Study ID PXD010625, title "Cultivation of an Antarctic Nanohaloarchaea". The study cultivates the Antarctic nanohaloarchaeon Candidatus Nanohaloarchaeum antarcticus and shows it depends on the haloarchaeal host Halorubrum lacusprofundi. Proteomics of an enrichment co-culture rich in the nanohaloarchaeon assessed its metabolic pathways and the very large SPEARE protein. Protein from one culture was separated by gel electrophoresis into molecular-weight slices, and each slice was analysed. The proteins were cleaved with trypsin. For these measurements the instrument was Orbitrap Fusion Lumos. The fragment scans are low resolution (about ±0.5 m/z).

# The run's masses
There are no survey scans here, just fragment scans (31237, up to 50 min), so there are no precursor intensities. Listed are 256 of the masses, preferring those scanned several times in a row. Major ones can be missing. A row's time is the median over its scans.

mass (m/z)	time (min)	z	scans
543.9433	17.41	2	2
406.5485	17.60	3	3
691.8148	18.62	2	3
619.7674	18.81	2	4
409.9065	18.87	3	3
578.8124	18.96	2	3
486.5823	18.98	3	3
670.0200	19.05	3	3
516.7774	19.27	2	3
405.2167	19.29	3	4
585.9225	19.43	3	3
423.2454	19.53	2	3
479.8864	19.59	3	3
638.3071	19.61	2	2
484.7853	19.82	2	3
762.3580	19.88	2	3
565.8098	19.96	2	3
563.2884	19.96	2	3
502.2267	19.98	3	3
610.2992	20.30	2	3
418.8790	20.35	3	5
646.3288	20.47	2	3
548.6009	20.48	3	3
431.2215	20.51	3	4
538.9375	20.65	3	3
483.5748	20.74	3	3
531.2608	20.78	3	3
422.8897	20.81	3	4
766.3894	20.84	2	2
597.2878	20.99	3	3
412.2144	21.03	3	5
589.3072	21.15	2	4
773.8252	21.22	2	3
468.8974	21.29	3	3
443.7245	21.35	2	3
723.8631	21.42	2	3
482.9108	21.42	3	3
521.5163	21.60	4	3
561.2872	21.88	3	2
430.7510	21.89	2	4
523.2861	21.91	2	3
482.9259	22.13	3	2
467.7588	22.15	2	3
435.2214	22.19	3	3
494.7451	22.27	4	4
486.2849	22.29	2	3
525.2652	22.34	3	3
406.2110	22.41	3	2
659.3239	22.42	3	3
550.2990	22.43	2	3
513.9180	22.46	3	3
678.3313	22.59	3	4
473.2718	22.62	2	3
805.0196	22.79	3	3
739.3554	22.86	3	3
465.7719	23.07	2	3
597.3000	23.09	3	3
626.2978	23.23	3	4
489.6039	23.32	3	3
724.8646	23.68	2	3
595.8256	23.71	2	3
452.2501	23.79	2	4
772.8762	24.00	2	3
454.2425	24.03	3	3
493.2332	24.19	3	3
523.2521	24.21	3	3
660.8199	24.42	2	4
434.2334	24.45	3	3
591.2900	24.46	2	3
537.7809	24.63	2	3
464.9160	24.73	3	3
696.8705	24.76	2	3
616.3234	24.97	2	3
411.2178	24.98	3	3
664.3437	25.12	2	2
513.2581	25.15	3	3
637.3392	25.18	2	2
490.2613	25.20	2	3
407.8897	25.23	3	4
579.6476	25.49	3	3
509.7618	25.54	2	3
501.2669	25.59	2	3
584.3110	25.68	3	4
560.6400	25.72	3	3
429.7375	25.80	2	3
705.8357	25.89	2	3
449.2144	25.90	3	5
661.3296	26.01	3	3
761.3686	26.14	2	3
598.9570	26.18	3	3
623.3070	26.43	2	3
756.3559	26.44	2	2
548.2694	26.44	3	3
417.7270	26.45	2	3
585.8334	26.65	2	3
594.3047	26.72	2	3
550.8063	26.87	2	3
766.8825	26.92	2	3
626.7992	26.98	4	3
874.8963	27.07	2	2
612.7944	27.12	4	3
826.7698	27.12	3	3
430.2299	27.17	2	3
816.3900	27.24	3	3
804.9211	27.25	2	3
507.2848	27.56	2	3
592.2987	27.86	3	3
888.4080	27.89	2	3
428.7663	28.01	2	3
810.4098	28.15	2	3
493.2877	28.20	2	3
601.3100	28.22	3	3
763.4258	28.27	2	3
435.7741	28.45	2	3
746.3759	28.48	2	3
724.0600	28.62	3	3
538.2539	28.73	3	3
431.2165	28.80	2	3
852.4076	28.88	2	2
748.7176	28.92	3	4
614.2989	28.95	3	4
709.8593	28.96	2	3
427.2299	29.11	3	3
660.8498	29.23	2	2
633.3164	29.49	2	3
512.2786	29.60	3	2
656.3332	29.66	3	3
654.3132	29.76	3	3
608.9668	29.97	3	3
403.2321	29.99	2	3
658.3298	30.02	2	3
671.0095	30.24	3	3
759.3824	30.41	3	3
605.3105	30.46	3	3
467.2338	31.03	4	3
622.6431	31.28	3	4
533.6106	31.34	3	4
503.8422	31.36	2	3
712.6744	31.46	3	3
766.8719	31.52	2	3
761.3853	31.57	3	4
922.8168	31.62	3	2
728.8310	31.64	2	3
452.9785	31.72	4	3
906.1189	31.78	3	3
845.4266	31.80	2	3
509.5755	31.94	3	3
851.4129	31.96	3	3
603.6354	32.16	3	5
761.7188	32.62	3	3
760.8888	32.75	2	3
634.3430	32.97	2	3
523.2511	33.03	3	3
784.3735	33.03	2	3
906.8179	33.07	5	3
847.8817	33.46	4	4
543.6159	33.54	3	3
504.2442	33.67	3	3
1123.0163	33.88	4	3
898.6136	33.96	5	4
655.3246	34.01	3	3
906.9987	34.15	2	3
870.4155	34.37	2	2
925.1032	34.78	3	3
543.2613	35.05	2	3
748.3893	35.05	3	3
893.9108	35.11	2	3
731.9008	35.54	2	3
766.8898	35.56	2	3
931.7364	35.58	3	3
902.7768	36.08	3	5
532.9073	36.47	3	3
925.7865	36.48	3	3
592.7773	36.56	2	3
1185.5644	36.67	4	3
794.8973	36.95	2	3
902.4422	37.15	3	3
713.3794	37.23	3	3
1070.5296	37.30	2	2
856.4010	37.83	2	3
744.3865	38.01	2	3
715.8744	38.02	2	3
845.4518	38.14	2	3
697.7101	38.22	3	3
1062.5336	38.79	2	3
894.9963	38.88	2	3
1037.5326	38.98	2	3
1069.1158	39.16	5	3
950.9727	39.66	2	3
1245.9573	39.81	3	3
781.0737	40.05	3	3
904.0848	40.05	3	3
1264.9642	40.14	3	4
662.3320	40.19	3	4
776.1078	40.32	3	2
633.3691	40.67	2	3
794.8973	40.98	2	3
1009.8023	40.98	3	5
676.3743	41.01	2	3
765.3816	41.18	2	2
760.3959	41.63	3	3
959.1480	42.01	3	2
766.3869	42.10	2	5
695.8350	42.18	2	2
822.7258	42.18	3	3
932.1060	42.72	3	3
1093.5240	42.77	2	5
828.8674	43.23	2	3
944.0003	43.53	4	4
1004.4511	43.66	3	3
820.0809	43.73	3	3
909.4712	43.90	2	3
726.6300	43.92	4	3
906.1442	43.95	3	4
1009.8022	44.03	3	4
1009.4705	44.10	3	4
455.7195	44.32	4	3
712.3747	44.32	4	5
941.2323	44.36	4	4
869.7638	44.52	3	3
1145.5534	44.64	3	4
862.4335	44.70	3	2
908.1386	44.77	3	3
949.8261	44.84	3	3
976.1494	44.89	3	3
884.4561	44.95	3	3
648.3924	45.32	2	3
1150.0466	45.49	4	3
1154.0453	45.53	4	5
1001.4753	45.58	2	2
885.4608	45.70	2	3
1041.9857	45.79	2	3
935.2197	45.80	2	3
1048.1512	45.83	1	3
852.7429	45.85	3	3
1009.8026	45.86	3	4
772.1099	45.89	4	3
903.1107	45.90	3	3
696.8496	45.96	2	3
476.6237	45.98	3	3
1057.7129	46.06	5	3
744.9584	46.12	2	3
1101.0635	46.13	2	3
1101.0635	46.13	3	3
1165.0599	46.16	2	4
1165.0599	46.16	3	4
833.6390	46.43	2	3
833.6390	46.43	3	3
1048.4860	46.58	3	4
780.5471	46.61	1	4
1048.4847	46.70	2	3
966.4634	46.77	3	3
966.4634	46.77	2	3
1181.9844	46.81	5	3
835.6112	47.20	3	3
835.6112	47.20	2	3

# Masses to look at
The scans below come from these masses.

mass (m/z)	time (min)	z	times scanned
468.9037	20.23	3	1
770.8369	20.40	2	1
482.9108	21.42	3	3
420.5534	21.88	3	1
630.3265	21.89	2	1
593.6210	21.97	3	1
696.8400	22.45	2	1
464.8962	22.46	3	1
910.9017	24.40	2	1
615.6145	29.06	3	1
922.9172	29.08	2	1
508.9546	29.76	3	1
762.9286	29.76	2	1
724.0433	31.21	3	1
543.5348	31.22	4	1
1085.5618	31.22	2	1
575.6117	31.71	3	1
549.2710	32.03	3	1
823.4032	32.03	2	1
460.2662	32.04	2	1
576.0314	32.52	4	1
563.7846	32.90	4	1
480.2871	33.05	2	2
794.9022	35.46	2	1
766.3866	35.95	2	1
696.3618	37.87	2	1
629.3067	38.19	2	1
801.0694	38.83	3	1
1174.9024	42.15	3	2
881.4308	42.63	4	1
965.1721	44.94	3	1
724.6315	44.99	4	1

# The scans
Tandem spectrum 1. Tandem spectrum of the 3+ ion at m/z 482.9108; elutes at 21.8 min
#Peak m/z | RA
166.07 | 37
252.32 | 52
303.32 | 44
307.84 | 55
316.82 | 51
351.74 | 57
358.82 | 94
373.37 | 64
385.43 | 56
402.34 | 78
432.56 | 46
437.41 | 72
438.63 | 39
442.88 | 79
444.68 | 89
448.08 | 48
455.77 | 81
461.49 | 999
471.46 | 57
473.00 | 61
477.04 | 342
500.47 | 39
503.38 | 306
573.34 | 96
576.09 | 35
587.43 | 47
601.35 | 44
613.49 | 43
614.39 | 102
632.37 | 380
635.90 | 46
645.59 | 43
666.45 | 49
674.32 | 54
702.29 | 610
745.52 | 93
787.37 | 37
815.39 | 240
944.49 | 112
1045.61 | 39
Annotated peaks: y2 at 303.32, y3 at 402.34, y4 at 503.38, y4^2+ at 252.32, y5 at 632.37, y5^2+ at 316.82, y6 at 745.52, y6^2+ at 373.37, y11^2+ at 666.45, y11^3+ at 444.68, b6 at 702.29, b6^2+ at 351.74, b7 at 815.39, b8 at 944.49, b8^2+ at 473.00, b9 at 1045.61, y5-H2O at 614.39, prec-H2O^3+ at 477.04
Peptide candidates:
1) DGRDEEIETVKR, 99%

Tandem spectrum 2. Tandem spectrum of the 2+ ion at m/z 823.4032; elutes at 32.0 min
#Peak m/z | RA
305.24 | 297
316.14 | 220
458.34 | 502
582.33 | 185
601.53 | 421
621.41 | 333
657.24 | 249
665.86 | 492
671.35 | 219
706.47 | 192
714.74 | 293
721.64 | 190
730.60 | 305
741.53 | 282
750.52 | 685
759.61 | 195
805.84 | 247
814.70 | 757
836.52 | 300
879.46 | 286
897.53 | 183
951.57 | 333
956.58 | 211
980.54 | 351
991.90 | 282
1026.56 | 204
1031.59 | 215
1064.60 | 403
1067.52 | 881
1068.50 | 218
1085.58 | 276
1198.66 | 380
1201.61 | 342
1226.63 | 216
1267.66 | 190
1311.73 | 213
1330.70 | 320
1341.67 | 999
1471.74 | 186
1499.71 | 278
Annotated peaks: y3 at 305.24, y7 at 836.52, y8 at 951.57, y9 at 1064.60, y10 at 1201.61, y10^2+ at 601.53, y11 at 1330.70, y11^2+ at 665.86, y12^2+ at 730.60, b2 at 316.14, b4 at 582.33, b9 at 1226.63, b10 at 1341.67, b10^2+ at 671.35, b12 at 1499.71, b12^2+ at 750.52, y12-H2O^2+ at 721.64, a12 at 1471.74, prec-H2O^2+ at 814.70
Peptide candidates:
1) WEEHLDRLFDSAK, 99%

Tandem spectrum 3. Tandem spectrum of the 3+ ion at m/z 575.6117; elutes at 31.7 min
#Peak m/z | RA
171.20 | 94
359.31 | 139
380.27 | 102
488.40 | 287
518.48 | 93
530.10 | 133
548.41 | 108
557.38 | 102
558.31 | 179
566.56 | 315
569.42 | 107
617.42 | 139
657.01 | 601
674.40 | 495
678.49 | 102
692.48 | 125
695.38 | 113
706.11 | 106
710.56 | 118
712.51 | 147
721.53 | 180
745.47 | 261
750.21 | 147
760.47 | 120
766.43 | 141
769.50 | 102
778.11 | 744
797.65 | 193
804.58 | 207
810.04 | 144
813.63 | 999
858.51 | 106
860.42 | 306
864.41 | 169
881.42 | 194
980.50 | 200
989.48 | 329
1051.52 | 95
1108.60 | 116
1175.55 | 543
Annotated peaks: y3 at 359.31, y4 at 488.40, y5 at 617.42, y6 at 674.40, y7 at 745.47, y8 at 860.42, y9 at 989.48, y10 at 1175.55, y11^2+ at 657.01, y12^2+ at 721.53, y13^2+ at 778.11, y14^2+ at 813.63, b2 at 171.20, b8 at 980.50, b9 at 1051.52, b10 at 1108.60, y12-H2O^2+ at 712.51, y14-H2O^2+ at 804.58
Peptide candidates:
1) VALEHWEDAGEELAR, 99%

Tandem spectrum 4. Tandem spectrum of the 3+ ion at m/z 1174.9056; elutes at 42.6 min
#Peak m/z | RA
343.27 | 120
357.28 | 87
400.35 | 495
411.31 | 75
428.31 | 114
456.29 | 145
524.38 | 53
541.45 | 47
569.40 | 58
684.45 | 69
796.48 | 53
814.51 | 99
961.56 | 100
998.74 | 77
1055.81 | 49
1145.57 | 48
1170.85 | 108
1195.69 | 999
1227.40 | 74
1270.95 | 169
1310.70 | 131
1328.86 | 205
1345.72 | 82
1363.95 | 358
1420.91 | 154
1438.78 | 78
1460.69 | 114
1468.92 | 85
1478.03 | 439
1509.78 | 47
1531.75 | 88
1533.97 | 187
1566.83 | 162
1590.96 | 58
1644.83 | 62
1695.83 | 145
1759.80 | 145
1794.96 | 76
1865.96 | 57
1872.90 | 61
Annotated peaks: y3 at 400.35, y6 at 814.51, y7 at 961.56, y9 at 1195.69, y10 at 1310.70, y11 at 1438.78, y12 at 1509.78, y13 at 1566.83, y14 at 1695.83, y15 at 1794.96, y16 at 1865.96, y18^2+ at 1055.81, y20^2+ at 1170.85, y21^2+ at 1227.40, y22^2+ at 1270.95, y24^2+ at 1363.95, y26^2+ at 1478.03, y28^2+ at 1590.96, b4 at 343.27, b5 at 456.29, b6 at 569.40, b7 at 684.45, y6-H2O at 796.48, y26-H2O^2+ at 1468.92, a5 at 428.31, a6 at 541.45
Peptide candidates:
1) AGVDLIDLADSLTEDEAVEGAKDPHFWLDPQR, 99%

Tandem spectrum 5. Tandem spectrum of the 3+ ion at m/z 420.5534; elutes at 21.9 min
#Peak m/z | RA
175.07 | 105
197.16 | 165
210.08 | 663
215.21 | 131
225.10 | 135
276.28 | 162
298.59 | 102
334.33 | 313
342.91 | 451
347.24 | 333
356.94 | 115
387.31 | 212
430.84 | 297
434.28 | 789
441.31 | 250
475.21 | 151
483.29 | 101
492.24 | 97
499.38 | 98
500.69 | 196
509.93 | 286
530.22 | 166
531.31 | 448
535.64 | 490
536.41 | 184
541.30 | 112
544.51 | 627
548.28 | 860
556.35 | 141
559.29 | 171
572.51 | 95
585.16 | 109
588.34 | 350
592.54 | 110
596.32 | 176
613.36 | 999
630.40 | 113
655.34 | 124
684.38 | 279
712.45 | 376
Annotated peaks: y1 at 175.07, y2 at 276.28, y3 at 347.24, y4 at 434.28, y5 at 548.28, y10^2+ at 544.51, b5 at 499.38, b6 at 613.36, b7 at 712.45, b7^2+ at 356.94, y5-NH3 at 531.31, y6-NH3 at 630.40
Peptide candidates:
1) GDGRLNVNSATR, 99%

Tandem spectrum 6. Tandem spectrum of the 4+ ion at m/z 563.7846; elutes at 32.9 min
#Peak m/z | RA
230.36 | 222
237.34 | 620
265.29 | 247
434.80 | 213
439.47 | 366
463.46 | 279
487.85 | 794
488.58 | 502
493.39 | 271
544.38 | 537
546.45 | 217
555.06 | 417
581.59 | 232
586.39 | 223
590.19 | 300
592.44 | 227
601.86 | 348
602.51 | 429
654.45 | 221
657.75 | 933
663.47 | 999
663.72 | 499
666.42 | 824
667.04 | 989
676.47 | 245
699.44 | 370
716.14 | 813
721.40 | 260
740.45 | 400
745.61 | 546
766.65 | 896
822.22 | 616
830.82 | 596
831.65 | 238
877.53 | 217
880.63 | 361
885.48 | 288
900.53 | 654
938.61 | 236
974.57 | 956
Annotated peaks: y6 at 740.45, y7 at 877.53, y7^2+ at 439.47, y8 at 974.57, y8^2+ at 487.85, y9^2+ at 544.38, y10^2+ at 601.86, y11^2+ at 666.42, y12^2+ at 716.14, y13^2+ at 766.65, y14^2+ at 830.82, y15^2+ at 880.63, y17^3+ at 663.47, b2 at 265.29, b4 at 493.39, b5 at 592.44, b6 at 721.40, a2 at 237.34, b7 or y14-H2O^2+ at 822.22
Peptide candidates:
1) TYLDVETVEDLPHSEHLVR, 99%

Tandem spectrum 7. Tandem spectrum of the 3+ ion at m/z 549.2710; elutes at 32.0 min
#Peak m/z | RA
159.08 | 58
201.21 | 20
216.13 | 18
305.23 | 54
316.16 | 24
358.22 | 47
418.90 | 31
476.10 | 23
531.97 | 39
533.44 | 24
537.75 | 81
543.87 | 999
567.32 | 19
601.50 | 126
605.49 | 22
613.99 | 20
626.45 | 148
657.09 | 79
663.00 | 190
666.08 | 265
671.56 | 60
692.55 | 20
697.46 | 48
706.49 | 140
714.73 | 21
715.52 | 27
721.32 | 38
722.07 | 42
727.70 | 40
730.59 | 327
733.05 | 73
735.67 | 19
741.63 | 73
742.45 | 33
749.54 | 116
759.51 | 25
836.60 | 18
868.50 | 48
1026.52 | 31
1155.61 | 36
Same neutral mass as scan 2, in a different charge state and at about the same time. Recurring here: that scan's b2, b10^2+, y3, y7, y10^2+, y11^2+ and y12^2+.
Annotated peaks: y3 at 305.23, y5 at 567.32, y7 at 836.60, y7^2+ at 418.90, y8^2+ at 476.10, y10^2+ at 601.50, y11^2+ at 666.08, y12^2+ at 730.59, b2 at 316.16, b9^2+ at 613.99, b10^2+ at 671.56, b11^2+ at 714.73, y2-NH3 at 201.21, y12-H2O^2+ at 721.32
Peptide candidates:
1) WEEHLDRLFDSAK, 99%

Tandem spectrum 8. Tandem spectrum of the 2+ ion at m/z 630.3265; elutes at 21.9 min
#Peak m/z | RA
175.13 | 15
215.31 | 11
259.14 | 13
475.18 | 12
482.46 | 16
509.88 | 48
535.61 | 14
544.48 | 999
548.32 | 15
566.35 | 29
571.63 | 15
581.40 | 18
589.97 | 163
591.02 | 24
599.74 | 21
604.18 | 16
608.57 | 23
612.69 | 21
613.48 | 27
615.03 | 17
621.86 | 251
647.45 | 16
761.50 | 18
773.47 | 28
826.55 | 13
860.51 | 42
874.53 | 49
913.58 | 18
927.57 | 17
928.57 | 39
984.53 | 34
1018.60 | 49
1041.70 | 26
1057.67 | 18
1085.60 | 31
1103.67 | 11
Annotated peaks: y8 at 874.53, y10^2+ at 544.48, b6 at 613.48, b8 at 826.55, b9 at 913.58, b10 at 984.53, b11 at 1085.60
Peptide candidates:
1) GDGRLNVNSATR, 99%

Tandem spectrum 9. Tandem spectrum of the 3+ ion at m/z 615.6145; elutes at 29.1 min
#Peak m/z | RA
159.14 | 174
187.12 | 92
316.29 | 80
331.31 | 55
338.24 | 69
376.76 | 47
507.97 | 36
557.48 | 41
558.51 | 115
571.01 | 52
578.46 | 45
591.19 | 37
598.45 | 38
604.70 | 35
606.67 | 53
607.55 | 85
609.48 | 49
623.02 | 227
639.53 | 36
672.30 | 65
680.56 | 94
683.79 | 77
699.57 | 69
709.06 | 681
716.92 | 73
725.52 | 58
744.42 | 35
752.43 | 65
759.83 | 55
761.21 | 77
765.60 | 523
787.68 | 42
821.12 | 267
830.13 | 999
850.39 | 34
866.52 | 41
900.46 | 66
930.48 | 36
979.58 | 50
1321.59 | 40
Annotated peaks: y2 at 338.24, y5 at 752.43, y5^2+ at 376.76, y7^2+ at 507.97, y8^2+ at 558.51, y9^2+ at 623.02, y10^2+ at 680.56, y11^2+ at 709.06, y12^2+ at 765.60, y13^2+ at 830.13, b2 at 187.12, b3 at 316.29, y6-NH3 at 850.39, y13-H2O^2+ at 821.12, a2 at 159.14
Peptide candidates:
1) SVEIGDETFDEREYR, 99%

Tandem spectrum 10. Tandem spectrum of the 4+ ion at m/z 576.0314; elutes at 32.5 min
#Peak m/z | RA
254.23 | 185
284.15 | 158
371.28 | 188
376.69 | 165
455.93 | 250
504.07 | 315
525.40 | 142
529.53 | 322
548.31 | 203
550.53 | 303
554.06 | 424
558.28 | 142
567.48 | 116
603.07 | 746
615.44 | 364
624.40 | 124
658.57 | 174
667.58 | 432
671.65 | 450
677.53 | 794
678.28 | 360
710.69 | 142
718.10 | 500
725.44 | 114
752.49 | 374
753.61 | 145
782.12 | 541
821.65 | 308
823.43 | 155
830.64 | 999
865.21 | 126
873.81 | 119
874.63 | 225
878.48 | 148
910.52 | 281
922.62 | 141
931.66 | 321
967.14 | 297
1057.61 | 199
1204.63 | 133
Annotated peaks: y4 at 558.28, y5 at 615.44, y6 at 752.49, y6^2+ at 376.69, y7 at 823.43, y8 at 910.52, y8^2+ at 455.93, y9 at 1057.61, y9^2+ at 529.53, y10 at 1204.63, y10^2+ at 603.07, y11^2+ at 667.58, y12^2+ at 718.10, y14^2+ at 782.12, y15^2+ at 830.64, y15^3+ at 554.06, y16^2+ at 873.81, y17^2+ at 931.66, y18^2+ at 967.14, y19^3+ at 677.53, y20^3+ at 710.69, y11-H2O^2+ at 658.57, y16-H2O^2+ at 865.21, y17-H2O^2+ at 922.62, b3-H2O at 254.23, b7-H2O at 624.40
Peptide candidates:
1) ATVPADSPGATEFFSAHGFVHR, 99%

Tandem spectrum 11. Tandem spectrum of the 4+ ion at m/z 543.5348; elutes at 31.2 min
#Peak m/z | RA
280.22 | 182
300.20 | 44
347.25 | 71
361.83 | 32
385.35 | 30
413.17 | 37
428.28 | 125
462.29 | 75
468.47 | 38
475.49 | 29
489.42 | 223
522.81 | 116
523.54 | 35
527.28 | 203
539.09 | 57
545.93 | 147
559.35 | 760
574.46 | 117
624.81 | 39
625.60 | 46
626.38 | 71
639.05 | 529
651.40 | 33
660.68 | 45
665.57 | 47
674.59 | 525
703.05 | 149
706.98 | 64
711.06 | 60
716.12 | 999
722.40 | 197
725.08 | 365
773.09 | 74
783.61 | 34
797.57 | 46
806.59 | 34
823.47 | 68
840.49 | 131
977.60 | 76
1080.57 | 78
Annotated peaks: y3 at 347.25, y4 at 462.29, y5 at 559.35, y5^2+ at 280.22, y6 at 722.40, y6^2+ at 361.83, y10 at 1080.57, y14^2+ at 773.09, b4 at 428.28, b5 at 527.28, b6 at 626.38, b8 at 840.49, b9 at 977.60, b9^2+ at 489.42, b10^2+ at 545.93, b11^2+ at 574.46, b12^2+ at 639.05, b13^2+ at 674.59, b14^2+ at 725.08, b15^2+ at 806.59, b14-H2O^2+ at 716.12, b15-H2O^2+ at 797.57
Peptide candidates:
1) RGVDVVVDHIGEATYPDSLK as its M+1 isotope, 99%

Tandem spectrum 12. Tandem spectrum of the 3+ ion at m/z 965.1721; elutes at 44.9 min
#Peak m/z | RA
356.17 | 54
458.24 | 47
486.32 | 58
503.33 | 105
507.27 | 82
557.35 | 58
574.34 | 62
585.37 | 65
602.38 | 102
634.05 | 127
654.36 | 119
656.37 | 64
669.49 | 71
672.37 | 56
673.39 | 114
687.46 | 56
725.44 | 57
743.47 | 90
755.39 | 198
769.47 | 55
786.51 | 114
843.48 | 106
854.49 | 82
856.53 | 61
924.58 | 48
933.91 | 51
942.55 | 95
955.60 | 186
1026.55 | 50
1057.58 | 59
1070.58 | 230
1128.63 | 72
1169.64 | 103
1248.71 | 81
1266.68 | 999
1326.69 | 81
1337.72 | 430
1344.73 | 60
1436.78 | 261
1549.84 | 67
Annotated peaks: y4 at 507.27, y5 at 654.36, y6 at 755.39, y7 at 854.49, y8 at 955.60, y9 at 1070.58, y10 at 1169.64, y11 at 1266.68, y11^2+ at 634.05, y12 at 1337.72, y12^2+ at 669.49, y13 at 1436.78, y14 at 1549.84, b5 at 503.33, b6 at 602.38, b7 at 673.39, b8 at 786.51, b9 at 843.48, b10 at 942.55, b11 at 1057.58, b12 at 1128.63, b14 at 1344.73, y11-H2O at 1248.71, b5-NH3 at 486.32, b7-NH3 at 656.37, b8-NH3 at 769.47, b10-H2O at 924.58, b14-H2O at 1326.69, a6 at 574.34
Peptide candidates:
1) VFNAAVALGVDASEIVAPVDTVTFC(cam)LSK, 99%

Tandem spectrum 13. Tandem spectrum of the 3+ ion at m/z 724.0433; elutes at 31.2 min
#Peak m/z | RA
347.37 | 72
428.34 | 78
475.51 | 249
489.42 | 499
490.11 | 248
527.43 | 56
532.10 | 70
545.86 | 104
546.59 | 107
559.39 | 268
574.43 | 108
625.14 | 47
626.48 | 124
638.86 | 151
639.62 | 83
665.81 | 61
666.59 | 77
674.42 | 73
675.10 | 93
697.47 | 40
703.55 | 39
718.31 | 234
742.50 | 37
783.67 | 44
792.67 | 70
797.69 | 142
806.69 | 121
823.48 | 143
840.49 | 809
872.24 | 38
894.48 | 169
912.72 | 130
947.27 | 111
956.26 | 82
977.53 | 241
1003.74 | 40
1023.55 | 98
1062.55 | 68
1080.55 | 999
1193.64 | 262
Annotated peaks: y3 at 347.37, y5 at 559.39, y7 at 823.48, y8 at 894.48, y9 at 1023.55, y10 at 1080.55, y11 at 1193.64, y16^2+ at 872.24, b4 at 428.34, b5 at 527.43, b6 at 626.48, b8 at 840.49, b9 at 977.53, b9^2+ at 489.42, b10^2+ at 545.86, b11^2+ at 574.43, b12^2+ at 638.86, b13^2+ at 674.42, b15^2+ at 806.69, b17^2+ at 912.72, b18^2+ at 956.26, y10-H2O at 1062.55, b15-H2O^2+ at 797.69, b18-H2O^2+ at 947.27, b19-H2O^2+ at 1003.74, a7 at 697.47, prec-H2O^3+ at 718.31
Peptide candidates:
1) RGVDVVVDHIGEATYPDSLK, 99%

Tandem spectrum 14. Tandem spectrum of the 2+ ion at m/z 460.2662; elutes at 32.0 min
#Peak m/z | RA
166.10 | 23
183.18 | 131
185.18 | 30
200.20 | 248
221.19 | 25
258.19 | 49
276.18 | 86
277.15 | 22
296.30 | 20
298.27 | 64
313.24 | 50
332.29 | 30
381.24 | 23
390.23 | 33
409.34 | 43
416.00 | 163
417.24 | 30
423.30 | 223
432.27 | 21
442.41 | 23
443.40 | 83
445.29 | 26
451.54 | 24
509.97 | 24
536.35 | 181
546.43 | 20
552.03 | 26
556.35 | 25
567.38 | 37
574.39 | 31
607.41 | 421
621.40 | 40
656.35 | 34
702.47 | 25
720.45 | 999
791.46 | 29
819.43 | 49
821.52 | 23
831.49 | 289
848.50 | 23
Annotated peaks: y2 at 276.18, y3 at 423.30, y4 at 536.35, y5 at 607.41, y6 at 720.45, y7 at 848.50, b2 at 200.20, b3 at 313.24, y2-H2O at 258.19, y6-H2O at 702.47, y7-NH3 at 831.49, y7-H2O^2+ at 416.00, b2-NH3 at 183.18, b3-NH3 at 296.30
Peptide candidates:
1) AQLALFEK, 99%

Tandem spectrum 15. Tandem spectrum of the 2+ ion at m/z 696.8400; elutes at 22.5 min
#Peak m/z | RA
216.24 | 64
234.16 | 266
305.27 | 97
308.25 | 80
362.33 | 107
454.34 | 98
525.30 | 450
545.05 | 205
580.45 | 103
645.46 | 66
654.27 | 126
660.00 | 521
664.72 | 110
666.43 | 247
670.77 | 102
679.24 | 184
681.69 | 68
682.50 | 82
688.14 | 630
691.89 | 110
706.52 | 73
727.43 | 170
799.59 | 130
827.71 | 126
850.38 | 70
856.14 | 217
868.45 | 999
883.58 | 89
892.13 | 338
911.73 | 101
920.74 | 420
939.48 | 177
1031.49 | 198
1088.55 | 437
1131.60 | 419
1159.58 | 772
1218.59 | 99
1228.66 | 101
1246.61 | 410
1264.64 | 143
Annotated peaks: y2 at 234.16, y3 at 305.27, y4 at 362.33, y5 at 525.30, y7 at 727.43, y9 at 939.48, b4 at 454.34, b6 at 666.43, b8 at 868.45, b9 at 1031.49, b10 at 1088.55, b10^2+ at 545.05, b11 at 1159.58, b11^2+ at 580.45, b12 at 1246.61, y2-H2O at 216.24, b8-H2O at 850.38, b12-H2O at 1228.66, a12 at 1218.59, prec-H2O^2+ at 688.14
Peptide candidates:
1) SPIRPDSDYGASK, 99%

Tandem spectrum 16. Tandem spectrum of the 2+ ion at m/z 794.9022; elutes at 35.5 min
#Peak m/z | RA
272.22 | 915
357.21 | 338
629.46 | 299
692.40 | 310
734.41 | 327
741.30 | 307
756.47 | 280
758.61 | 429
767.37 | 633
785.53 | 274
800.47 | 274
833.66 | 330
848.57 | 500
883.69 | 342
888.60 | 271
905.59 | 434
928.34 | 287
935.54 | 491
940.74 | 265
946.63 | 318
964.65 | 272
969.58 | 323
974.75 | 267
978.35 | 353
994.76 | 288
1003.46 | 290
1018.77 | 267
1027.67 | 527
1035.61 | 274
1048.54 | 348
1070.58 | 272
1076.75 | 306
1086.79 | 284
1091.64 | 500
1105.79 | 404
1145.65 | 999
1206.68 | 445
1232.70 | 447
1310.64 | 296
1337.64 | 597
Annotated peaks: y2 at 272.22, y6 at 734.41, y7 at 848.57, y8 at 935.54, y9 at 1048.54, y10 at 1145.65, y11 at 1232.70, b3 at 357.21, b7 at 741.30
Peptide candidates:
1) (cam)-ALDSPLSNFVTDPR, 35%
2) ALD(cam)SPLSNFVTDPR, 35%

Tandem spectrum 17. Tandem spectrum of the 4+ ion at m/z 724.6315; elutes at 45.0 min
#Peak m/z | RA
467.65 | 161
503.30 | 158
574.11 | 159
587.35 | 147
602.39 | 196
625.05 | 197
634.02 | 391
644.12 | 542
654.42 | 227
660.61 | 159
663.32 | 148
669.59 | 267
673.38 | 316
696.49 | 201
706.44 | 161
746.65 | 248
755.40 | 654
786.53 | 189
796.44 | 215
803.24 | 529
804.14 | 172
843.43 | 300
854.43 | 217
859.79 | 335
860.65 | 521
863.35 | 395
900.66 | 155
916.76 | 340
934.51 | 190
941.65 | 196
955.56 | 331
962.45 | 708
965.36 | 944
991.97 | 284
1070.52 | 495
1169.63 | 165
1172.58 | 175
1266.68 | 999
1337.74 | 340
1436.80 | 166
Annotated peaks: y5 at 654.42, y6 at 755.40, y7 at 854.43, y8 at 955.56, y9 at 1070.52, y10 at 1169.63, y11 at 1266.68, y11^2+ at 634.02, y12 at 1337.74, y12^2+ at 669.59, y13 at 1436.80, b5 at 503.30, b6 at 602.39, b7 at 673.38, b8 at 786.53, b9 at 843.43, b18^2+ at 863.35
Peptide candidates:
1) VFNAAVALGVDASEIVAPVDTVTFC(cam)LSK as its M+2 isotope, 99%

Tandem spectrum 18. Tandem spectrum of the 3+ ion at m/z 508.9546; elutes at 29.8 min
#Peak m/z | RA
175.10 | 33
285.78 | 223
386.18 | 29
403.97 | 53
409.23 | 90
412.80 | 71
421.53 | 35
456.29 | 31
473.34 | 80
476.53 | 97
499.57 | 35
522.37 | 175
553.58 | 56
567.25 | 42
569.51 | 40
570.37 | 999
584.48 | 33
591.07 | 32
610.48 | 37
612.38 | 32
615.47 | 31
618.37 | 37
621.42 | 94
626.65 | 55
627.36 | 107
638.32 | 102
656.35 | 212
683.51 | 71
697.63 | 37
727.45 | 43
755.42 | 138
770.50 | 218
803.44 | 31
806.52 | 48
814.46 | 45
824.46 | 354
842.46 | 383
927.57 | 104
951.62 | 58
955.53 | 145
Annotated peaks: y1 at 175.10, y4 at 473.34, y5 at 570.37, y5^2+ at 285.78, y6 at 683.51, y7 at 770.50, b6 at 656.35, b7 at 755.42, b8 at 842.46, b9 at 955.53, b5-H2O at 567.25, b6-H2O at 638.32, b8-H2O at 824.46, b8-H2O^2+ at 412.80, b12-H2O^2+ at 610.48, a9 at 927.57
Peptide candidates:
1) ETRPTAVSLPNALR, 99%

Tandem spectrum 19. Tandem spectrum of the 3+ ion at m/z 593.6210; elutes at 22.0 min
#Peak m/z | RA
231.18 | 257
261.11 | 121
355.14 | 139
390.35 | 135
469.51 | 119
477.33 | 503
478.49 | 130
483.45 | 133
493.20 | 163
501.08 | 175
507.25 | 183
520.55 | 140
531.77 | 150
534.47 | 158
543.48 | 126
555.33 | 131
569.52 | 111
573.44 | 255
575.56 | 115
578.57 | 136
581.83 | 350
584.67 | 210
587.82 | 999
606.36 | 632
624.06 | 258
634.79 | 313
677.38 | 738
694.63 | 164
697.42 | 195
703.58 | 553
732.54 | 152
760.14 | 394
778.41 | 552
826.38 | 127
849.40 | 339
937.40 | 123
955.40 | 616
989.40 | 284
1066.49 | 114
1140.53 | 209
Annotated peaks: y4 at 390.35, y5 at 477.33, y6 at 606.36, y7 at 677.38, y8 at 778.41, y9 at 849.40, y11 at 1140.53, y12^2+ at 634.79, y13^2+ at 703.58, y13^3+ at 469.51, y14^2+ at 760.14, y14^3+ at 507.25, b2 at 261.11, b10-H2O^2+ at 578.57, b4-H2O or b13^3+ at 493.20, y5 M+1 at 478.49
Peptide candidates:
1) EMIHKYQATAESSGAR, 99%

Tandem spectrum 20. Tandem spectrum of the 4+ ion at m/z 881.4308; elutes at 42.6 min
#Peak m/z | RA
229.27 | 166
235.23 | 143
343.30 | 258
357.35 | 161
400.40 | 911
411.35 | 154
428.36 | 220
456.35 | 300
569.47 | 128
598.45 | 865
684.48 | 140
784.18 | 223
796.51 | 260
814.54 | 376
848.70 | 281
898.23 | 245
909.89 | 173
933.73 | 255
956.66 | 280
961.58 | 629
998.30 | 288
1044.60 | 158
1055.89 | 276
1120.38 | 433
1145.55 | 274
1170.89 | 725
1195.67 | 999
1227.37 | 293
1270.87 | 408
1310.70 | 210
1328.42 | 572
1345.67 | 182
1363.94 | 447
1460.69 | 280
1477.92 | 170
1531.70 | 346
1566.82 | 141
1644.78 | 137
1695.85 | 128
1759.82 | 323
The same neutral mass as scan 4, at another charge and at about the same time. Recurring here: that scan's y13, y14, y18^2+, y20^2+, y21^2+, y22^2+, y24^2+ and y26^2+.
Annotated peaks: y3 at 400.40, y6 at 814.54, y7 at 961.58, y9 at 1195.67, y9^2+ at 598.45, y10 at 1310.70, y13 at 1566.82, y13^2+ at 784.18, y14 at 1695.85, y14^2+ at 848.70, y16^2+ at 933.73, y17^2+ at 998.30, y18^2+ at 1055.89, y19^2+ at 1120.38, y20^2+ at 1170.89, y21^2+ at 1227.37, y22^2+ at 1270.87, y23^2+ at 1328.42, y24^2+ at 1363.94, y24^3+ at 909.89, y26^2+ at 1477.92, b4 at 343.30, b5 at 456.35, b6 at 569.47, b7 at 684.48, y6-H2O at 796.51, a5 at 428.36
Peptide candidates:
1) AGVDLIDLADSLTEDEAVEGAKDPHFWLDPQR, 99%

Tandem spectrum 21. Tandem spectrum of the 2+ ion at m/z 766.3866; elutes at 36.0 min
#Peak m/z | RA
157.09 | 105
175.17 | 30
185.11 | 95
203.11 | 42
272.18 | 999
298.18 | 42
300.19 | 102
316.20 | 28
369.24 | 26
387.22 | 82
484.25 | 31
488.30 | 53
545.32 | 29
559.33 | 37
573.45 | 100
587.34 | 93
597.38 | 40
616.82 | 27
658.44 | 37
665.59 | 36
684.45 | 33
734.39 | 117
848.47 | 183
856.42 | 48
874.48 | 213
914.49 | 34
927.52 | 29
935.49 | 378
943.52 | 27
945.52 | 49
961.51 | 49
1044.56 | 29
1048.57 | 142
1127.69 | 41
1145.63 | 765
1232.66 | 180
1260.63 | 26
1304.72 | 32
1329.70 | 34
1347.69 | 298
Annotated peaks: y1 at 175.17, y4 at 488.30, y5 at 587.34, y6 at 734.39, y7 at 848.47, y8 at 935.49, y9 at 1048.57, y10 at 1145.63, y10^2+ at 573.45, y11 at 1232.66, y11^2+ at 616.82, y12 at 1347.69, b2 at 185.11, b3 at 300.19, b5 at 484.25, b6 at 597.38, b7 at 684.45, b9 at 945.52, b10 at 1044.56, b12 at 1260.63, b9-H2O at 927.52, y1-H2O or a2 at 157.09, y2 or a3 at 272.18, b4 or y3 at 387.22
Peptide candidates:
1) ALDSPLSNFVTDPR, 90%

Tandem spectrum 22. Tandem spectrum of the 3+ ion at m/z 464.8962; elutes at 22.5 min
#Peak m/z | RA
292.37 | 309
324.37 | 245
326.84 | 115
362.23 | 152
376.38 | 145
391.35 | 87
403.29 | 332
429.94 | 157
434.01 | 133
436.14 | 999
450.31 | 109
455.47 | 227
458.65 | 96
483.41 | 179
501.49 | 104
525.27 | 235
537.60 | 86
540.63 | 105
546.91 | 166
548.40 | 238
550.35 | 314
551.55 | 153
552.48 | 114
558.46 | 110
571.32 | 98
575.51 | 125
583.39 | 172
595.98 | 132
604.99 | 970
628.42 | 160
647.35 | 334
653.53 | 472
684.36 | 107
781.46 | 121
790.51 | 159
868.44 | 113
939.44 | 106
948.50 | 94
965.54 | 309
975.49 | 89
Same neutral mass as scan 15, in a different charge state and at about the same time. The peaks in common include scan 15's b8, y4, y5 and y9.
Annotated peaks: y4 at 362.23, y5 at 525.27, y9 at 939.44, y10^2+ at 548.40, y11^2+ at 604.99, y12^2+ at 653.53, y12^3+ at 436.14, b8 at 868.44, b11-H2O^2+ at 571.32
Peptide candidates:
1) SPIRPDSDYGASK, 99%

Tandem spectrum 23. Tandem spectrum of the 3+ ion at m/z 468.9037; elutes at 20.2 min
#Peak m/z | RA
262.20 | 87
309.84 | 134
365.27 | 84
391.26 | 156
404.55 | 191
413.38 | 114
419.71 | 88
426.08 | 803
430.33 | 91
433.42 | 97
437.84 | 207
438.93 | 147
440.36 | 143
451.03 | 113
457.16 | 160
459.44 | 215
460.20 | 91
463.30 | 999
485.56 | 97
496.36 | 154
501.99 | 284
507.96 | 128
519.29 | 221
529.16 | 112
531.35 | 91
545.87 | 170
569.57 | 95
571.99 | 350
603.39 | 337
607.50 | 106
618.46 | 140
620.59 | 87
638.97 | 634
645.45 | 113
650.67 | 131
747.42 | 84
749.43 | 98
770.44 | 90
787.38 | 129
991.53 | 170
Annotated peaks: y2 at 262.20, y3 at 391.26, y4 at 519.29, y5 at 618.46, y5^2+ at 309.84, y6 at 747.42, y8 at 991.53, y8^2+ at 496.36, y9^2+ at 545.87, y10^2+ at 603.39, y11^2+ at 638.97, b7 at 787.38, b9^2+ at 507.96, b10^2+ at 571.99, y6-H2O^2+ at 365.27, prec-H2O^3+ at 463.30
Peptide candidates:
1) KADVDEEVKESR, 99%

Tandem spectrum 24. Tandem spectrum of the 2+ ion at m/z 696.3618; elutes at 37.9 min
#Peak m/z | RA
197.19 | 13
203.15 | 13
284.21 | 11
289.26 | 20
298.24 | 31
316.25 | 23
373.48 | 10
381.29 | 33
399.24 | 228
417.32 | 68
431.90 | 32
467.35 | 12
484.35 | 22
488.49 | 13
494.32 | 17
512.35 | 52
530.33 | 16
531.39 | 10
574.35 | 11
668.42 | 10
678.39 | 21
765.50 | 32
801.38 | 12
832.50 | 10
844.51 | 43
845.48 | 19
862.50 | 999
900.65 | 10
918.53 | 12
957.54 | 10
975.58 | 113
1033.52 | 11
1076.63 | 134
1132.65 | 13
Annotated peaks: y2 at 289.26, y5 at 678.39, y6 at 765.50, y7 at 862.50, y7^2+ at 431.90, y8 at 975.58, y9 at 1076.63, b2 at 203.15, b3 at 316.25, b4 at 417.32, y7-H2O at 844.51, b3-H2O at 298.24, b4-H2O at 399.24, b5-H2O at 512.35
Peptide candidates:
1) DSLTIPSFLENR, 99%

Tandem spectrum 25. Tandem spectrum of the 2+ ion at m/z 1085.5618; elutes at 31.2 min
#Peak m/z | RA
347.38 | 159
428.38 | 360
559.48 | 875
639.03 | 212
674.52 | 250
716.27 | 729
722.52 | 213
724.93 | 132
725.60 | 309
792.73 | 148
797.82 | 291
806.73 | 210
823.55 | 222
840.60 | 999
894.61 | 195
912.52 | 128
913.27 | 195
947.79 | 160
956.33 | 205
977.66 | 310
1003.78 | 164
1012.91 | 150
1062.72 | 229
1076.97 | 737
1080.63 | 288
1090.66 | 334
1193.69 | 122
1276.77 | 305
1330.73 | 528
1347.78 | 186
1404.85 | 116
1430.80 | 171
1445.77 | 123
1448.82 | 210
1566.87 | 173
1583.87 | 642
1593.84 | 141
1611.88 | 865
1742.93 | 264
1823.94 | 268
The same neutral mass as scan 13, at another charge and at about the same time. Recurring here: that scan's b15^2+, b17^2+, b18^2+, y3, y5, y8, y10 and y11.
Annotated peaks: y3 at 347.38, y5 at 559.48, y6 at 722.52, y8 at 894.61, y10 at 1080.63, y11 at 1193.69, y12 at 1330.73, y13 at 1445.77, y16 at 1742.93, b4 at 428.38, b7 at 725.60, b8 at 840.60, b9 at 977.66, b10 at 1090.66, b12 at 1276.77, b12^2+ at 639.03, b13 at 1347.78, b13^2+ at 674.52, b14 at 1448.82, b14^2+ at 724.93, b15 at 1611.88, b15^2+ at 806.73, b17 at 1823.94, b17^2+ at 912.52, b18^2+ at 956.33, b19^2+ at 1012.91, b14-H2O at 1430.80, b15-H2O at 1593.84, b19-H2O^2+ at 1003.78, y7 or b8-NH3 at 823.55, a10 or y10-H2O at 1062.72, prec-H2O^2+ at 1076.97
Peptide candidates:
1) RGVDVVVDHIGEATYPDSLK, 99%

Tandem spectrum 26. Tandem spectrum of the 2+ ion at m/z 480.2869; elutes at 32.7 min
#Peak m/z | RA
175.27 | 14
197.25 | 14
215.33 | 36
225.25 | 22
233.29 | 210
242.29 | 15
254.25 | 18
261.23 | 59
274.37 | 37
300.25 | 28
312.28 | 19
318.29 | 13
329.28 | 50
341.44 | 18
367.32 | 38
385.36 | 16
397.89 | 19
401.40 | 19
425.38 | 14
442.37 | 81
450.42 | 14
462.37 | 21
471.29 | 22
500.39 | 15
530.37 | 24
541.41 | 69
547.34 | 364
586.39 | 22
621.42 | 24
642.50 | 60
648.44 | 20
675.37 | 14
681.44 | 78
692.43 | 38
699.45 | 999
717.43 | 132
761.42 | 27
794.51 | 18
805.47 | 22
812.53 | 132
Annotated peaks: y3 at 329.28, y6 at 586.39, y7 at 699.45, b2 at 261.23, y7-H2O at 681.44, a2 at 233.29, prec-H2O^2+ at 471.29
Peptide candidates:
1) LFLASVGPR, 80%

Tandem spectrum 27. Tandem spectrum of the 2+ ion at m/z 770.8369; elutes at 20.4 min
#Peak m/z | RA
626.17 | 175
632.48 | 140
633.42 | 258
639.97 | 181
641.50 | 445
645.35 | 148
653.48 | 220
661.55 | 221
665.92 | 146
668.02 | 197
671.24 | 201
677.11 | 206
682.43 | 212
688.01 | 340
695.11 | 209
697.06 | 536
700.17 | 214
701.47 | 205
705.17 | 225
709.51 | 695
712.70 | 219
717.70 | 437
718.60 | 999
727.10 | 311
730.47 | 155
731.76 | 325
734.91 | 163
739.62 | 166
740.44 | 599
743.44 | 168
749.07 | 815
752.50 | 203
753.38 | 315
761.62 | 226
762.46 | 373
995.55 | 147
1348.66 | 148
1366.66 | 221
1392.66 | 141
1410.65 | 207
Annotated peaks: no assignments
Peptide candidates: unidentified

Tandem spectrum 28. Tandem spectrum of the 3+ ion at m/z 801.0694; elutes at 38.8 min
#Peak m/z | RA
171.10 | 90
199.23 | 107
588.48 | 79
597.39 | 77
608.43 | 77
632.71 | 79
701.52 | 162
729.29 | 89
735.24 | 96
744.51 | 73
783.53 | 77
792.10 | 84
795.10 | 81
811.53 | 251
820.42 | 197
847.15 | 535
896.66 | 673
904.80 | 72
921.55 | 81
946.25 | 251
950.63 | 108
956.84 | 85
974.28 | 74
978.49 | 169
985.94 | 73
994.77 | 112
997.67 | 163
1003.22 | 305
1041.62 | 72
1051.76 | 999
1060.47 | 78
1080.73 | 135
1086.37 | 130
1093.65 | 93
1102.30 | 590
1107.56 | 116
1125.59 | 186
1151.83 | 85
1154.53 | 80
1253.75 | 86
Annotated peaks: y10^2+ at 608.43, y14^2+ at 811.53, y15^2+ at 847.15, y16^2+ at 896.66, y17^2+ at 946.25, y18^2+ at 1003.22, y19^2+ at 1051.76, y20^2+ at 1102.30, y20^3+ at 735.24, y21^2+ at 1151.83, b2 at 199.23, b17^2+ at 956.84, b18^2+ at 985.94, y9-H2O at 1041.62, b9-NH3 at 820.42, a2 at 171.10, y12^2+ or y19^3+ at 701.52, prec-H2O^3+ at 795.10
Peptide candidates:
1) VVTPNVVAGYADRFYEMGISGR, 99%

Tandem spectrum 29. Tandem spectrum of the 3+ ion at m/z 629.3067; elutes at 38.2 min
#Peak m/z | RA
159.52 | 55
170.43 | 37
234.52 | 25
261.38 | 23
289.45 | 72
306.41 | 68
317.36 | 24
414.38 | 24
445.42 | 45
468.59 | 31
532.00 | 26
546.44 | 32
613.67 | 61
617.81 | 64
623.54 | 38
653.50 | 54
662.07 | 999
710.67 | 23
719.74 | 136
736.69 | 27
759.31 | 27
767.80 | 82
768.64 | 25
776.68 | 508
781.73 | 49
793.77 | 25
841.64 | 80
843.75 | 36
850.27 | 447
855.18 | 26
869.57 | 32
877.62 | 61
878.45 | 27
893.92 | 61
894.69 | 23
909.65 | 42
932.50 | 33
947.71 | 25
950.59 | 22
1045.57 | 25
Annotated peaks: y3 at 445.42, y8^2+ at 532.00, y10^2+ at 662.07, y11^2+ at 719.74, y12^2+ at 776.68, y13^2+ at 850.27, y12-H2O^2+ or y12-NH3^2+ at 767.80
Peptide candidates:
1) WFNDPYIELFDRNR as its M+1 isotope, 99%

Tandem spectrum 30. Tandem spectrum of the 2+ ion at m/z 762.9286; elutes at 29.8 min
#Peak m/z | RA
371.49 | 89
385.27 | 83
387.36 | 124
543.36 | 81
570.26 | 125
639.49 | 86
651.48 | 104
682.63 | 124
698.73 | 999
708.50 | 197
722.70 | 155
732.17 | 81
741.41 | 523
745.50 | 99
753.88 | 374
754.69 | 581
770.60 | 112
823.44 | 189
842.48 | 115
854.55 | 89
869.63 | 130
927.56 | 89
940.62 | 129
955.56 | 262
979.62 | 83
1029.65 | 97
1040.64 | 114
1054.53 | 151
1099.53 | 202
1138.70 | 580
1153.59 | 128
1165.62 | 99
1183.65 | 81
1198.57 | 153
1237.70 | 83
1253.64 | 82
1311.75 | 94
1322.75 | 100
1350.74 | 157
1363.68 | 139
Same neutral mass as scan 18, in a different charge state and at about the same time. Recurring here: scan 18's b8, b9 and y7.
Annotated peaks: y7 at 770.60, y8 at 869.63, y9 at 940.62, y11 at 1138.70, y13^2+ at 698.73, b3 at 387.36, b8 at 842.48, b9 at 955.56, b12 at 1237.70, b13 at 1350.74, a9 at 927.56, a13 at 1322.75, y5 or y11^2+ at 570.26, prec-H2O^2+ at 753.88
Peptide candidates:
1) ETRPTAVSLPNALR, 99%

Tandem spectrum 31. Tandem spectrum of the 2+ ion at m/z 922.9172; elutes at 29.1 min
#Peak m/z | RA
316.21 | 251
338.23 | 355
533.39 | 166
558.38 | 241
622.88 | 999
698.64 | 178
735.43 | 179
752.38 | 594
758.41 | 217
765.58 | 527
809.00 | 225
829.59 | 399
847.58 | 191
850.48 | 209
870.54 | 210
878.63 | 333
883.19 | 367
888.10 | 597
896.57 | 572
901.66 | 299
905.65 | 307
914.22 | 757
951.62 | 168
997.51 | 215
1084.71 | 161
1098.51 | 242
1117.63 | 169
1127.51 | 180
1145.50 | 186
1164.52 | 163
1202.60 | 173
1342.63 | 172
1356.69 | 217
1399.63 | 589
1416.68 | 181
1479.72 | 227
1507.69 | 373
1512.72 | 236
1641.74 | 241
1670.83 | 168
The same neutral mass as scan 9, in a different charge state and at about the same time. Shared peaks include that scan's b3, y2, y5, y8^2+, y9^2+ and y12^2+.
Annotated peaks: y2 at 338.23, y5 at 752.38, y8^2+ at 558.38, y9^2+ at 622.88, y11 at 1416.68, y12^2+ at 765.58, b3 at 316.21, b13 at 1507.69, b14 at 1670.83, y5-NH3 at 735.43, y6-NH3 at 850.48, y7-NH3 at 997.51, y8-NH3 at 1098.51, y10-NH3 at 1342.63, y11-NH3 at 1399.63, y12-NH3 at 1512.72, y13-NH3 at 1641.74, y14-H2O^2+ at 870.54, a13 at 1479.72, prec-H2O^2+ at 914.22
Peptide candidates:
1) SVEIGDETFDEREYR, 99%

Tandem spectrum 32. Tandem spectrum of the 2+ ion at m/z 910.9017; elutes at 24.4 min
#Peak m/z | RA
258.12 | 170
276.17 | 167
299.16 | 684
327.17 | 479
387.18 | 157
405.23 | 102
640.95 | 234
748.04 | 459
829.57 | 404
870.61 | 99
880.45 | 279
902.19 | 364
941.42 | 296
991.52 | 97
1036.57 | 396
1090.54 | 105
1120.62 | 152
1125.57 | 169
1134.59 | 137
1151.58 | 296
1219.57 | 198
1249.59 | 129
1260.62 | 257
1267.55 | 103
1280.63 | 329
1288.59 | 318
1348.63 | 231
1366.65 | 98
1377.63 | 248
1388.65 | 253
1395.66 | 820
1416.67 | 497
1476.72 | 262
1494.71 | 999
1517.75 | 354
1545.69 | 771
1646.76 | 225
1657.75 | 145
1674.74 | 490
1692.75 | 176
Annotated peaks: y2 at 276.17, y3 at 405.23, y7 at 880.45, y8 at 1036.57, y9 at 1151.58, y10 at 1280.63, y10^2+ at 640.95, y11 at 1395.66, y12 at 1494.71, y12^2+ at 748.04, y13 at 1657.75, y13^2+ at 829.57, b2 at 327.17, b7 at 941.42, b9 at 1125.57, b10 at 1288.59, b11 at 1416.67, b12 at 1545.69, b13 at 1674.74, y2-H2O at 258.12, y3-H2O at 387.18, y9-NH3 at 1134.59, y11-H2O at 1377.63, y12-H2O at 1476.72, a2 at 299.16, a10 at 1260.62, a11 at 1388.65, a13 at 1646.76, prec-H2O^2+ at 902.19
Peptide candidates:
1) YYVDEDRPSYQQ(deam)EK, 98%

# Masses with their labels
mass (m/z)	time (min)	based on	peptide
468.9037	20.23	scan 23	KADVDEEVKESR
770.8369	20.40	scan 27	not assigned
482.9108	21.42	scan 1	DGRDEEIETVKR
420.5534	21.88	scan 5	GDGRLNVNSATR
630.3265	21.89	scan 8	GDGRLNVNSATR
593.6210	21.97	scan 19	EMIHKYQATAESSGAR
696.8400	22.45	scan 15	SPIRPDSDYGASK
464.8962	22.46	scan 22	SPIRPDSDYGASK
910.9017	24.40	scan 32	YYVDEDRPSYQQ(deam)EK
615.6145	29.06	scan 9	SVEIGDETFDEREYR
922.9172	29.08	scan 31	SVEIGDETFDEREYR
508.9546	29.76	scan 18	ETRPTAVSLPNALR
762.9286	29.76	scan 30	ETRPTAVSLPNALR
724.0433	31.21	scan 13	RGVDVVVDHIGEATYPDSLK
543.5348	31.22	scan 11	RGVDVVVDHIGEATYPDSLK as its M+1 isotope
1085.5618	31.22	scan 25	RGVDVVVDHIGEATYPDSLK
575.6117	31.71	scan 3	VALEHWEDAGEELAR
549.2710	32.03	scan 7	WEEHLDRLFDSAK
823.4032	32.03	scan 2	WEEHLDRLFDSAK
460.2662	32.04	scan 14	AQLALFEK
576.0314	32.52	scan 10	ATVPADSPGATEFFSAHGFVHR
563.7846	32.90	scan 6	TYLDVETVEDLPHSEHLVR
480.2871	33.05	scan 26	LFLASVGPR (uncertain)
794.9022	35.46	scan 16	(cam)-ALDSPLSNFVTDPR (only a guess)
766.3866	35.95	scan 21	ALDSPLSNFVTDPR
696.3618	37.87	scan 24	DSLTIPSFLENR
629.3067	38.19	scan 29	WFNDPYIELFDRNR as its M+1 isotope
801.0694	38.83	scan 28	VVTPNVVAGYADRFYEMGISGR
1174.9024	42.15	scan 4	AGVDLIDLADSLTEDEAVEGAKDPHFWLDPQR
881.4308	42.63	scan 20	AGVDLIDLADSLTEDEAVEGAKDPHFWLDPQR
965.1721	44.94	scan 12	VFNAAVALGVDASEIVAPVDTVTFC(cam)LSK
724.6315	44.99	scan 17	VFNAAVALGVDASEIVAPVDTVTFC(cam)LSK as its M+2 isotope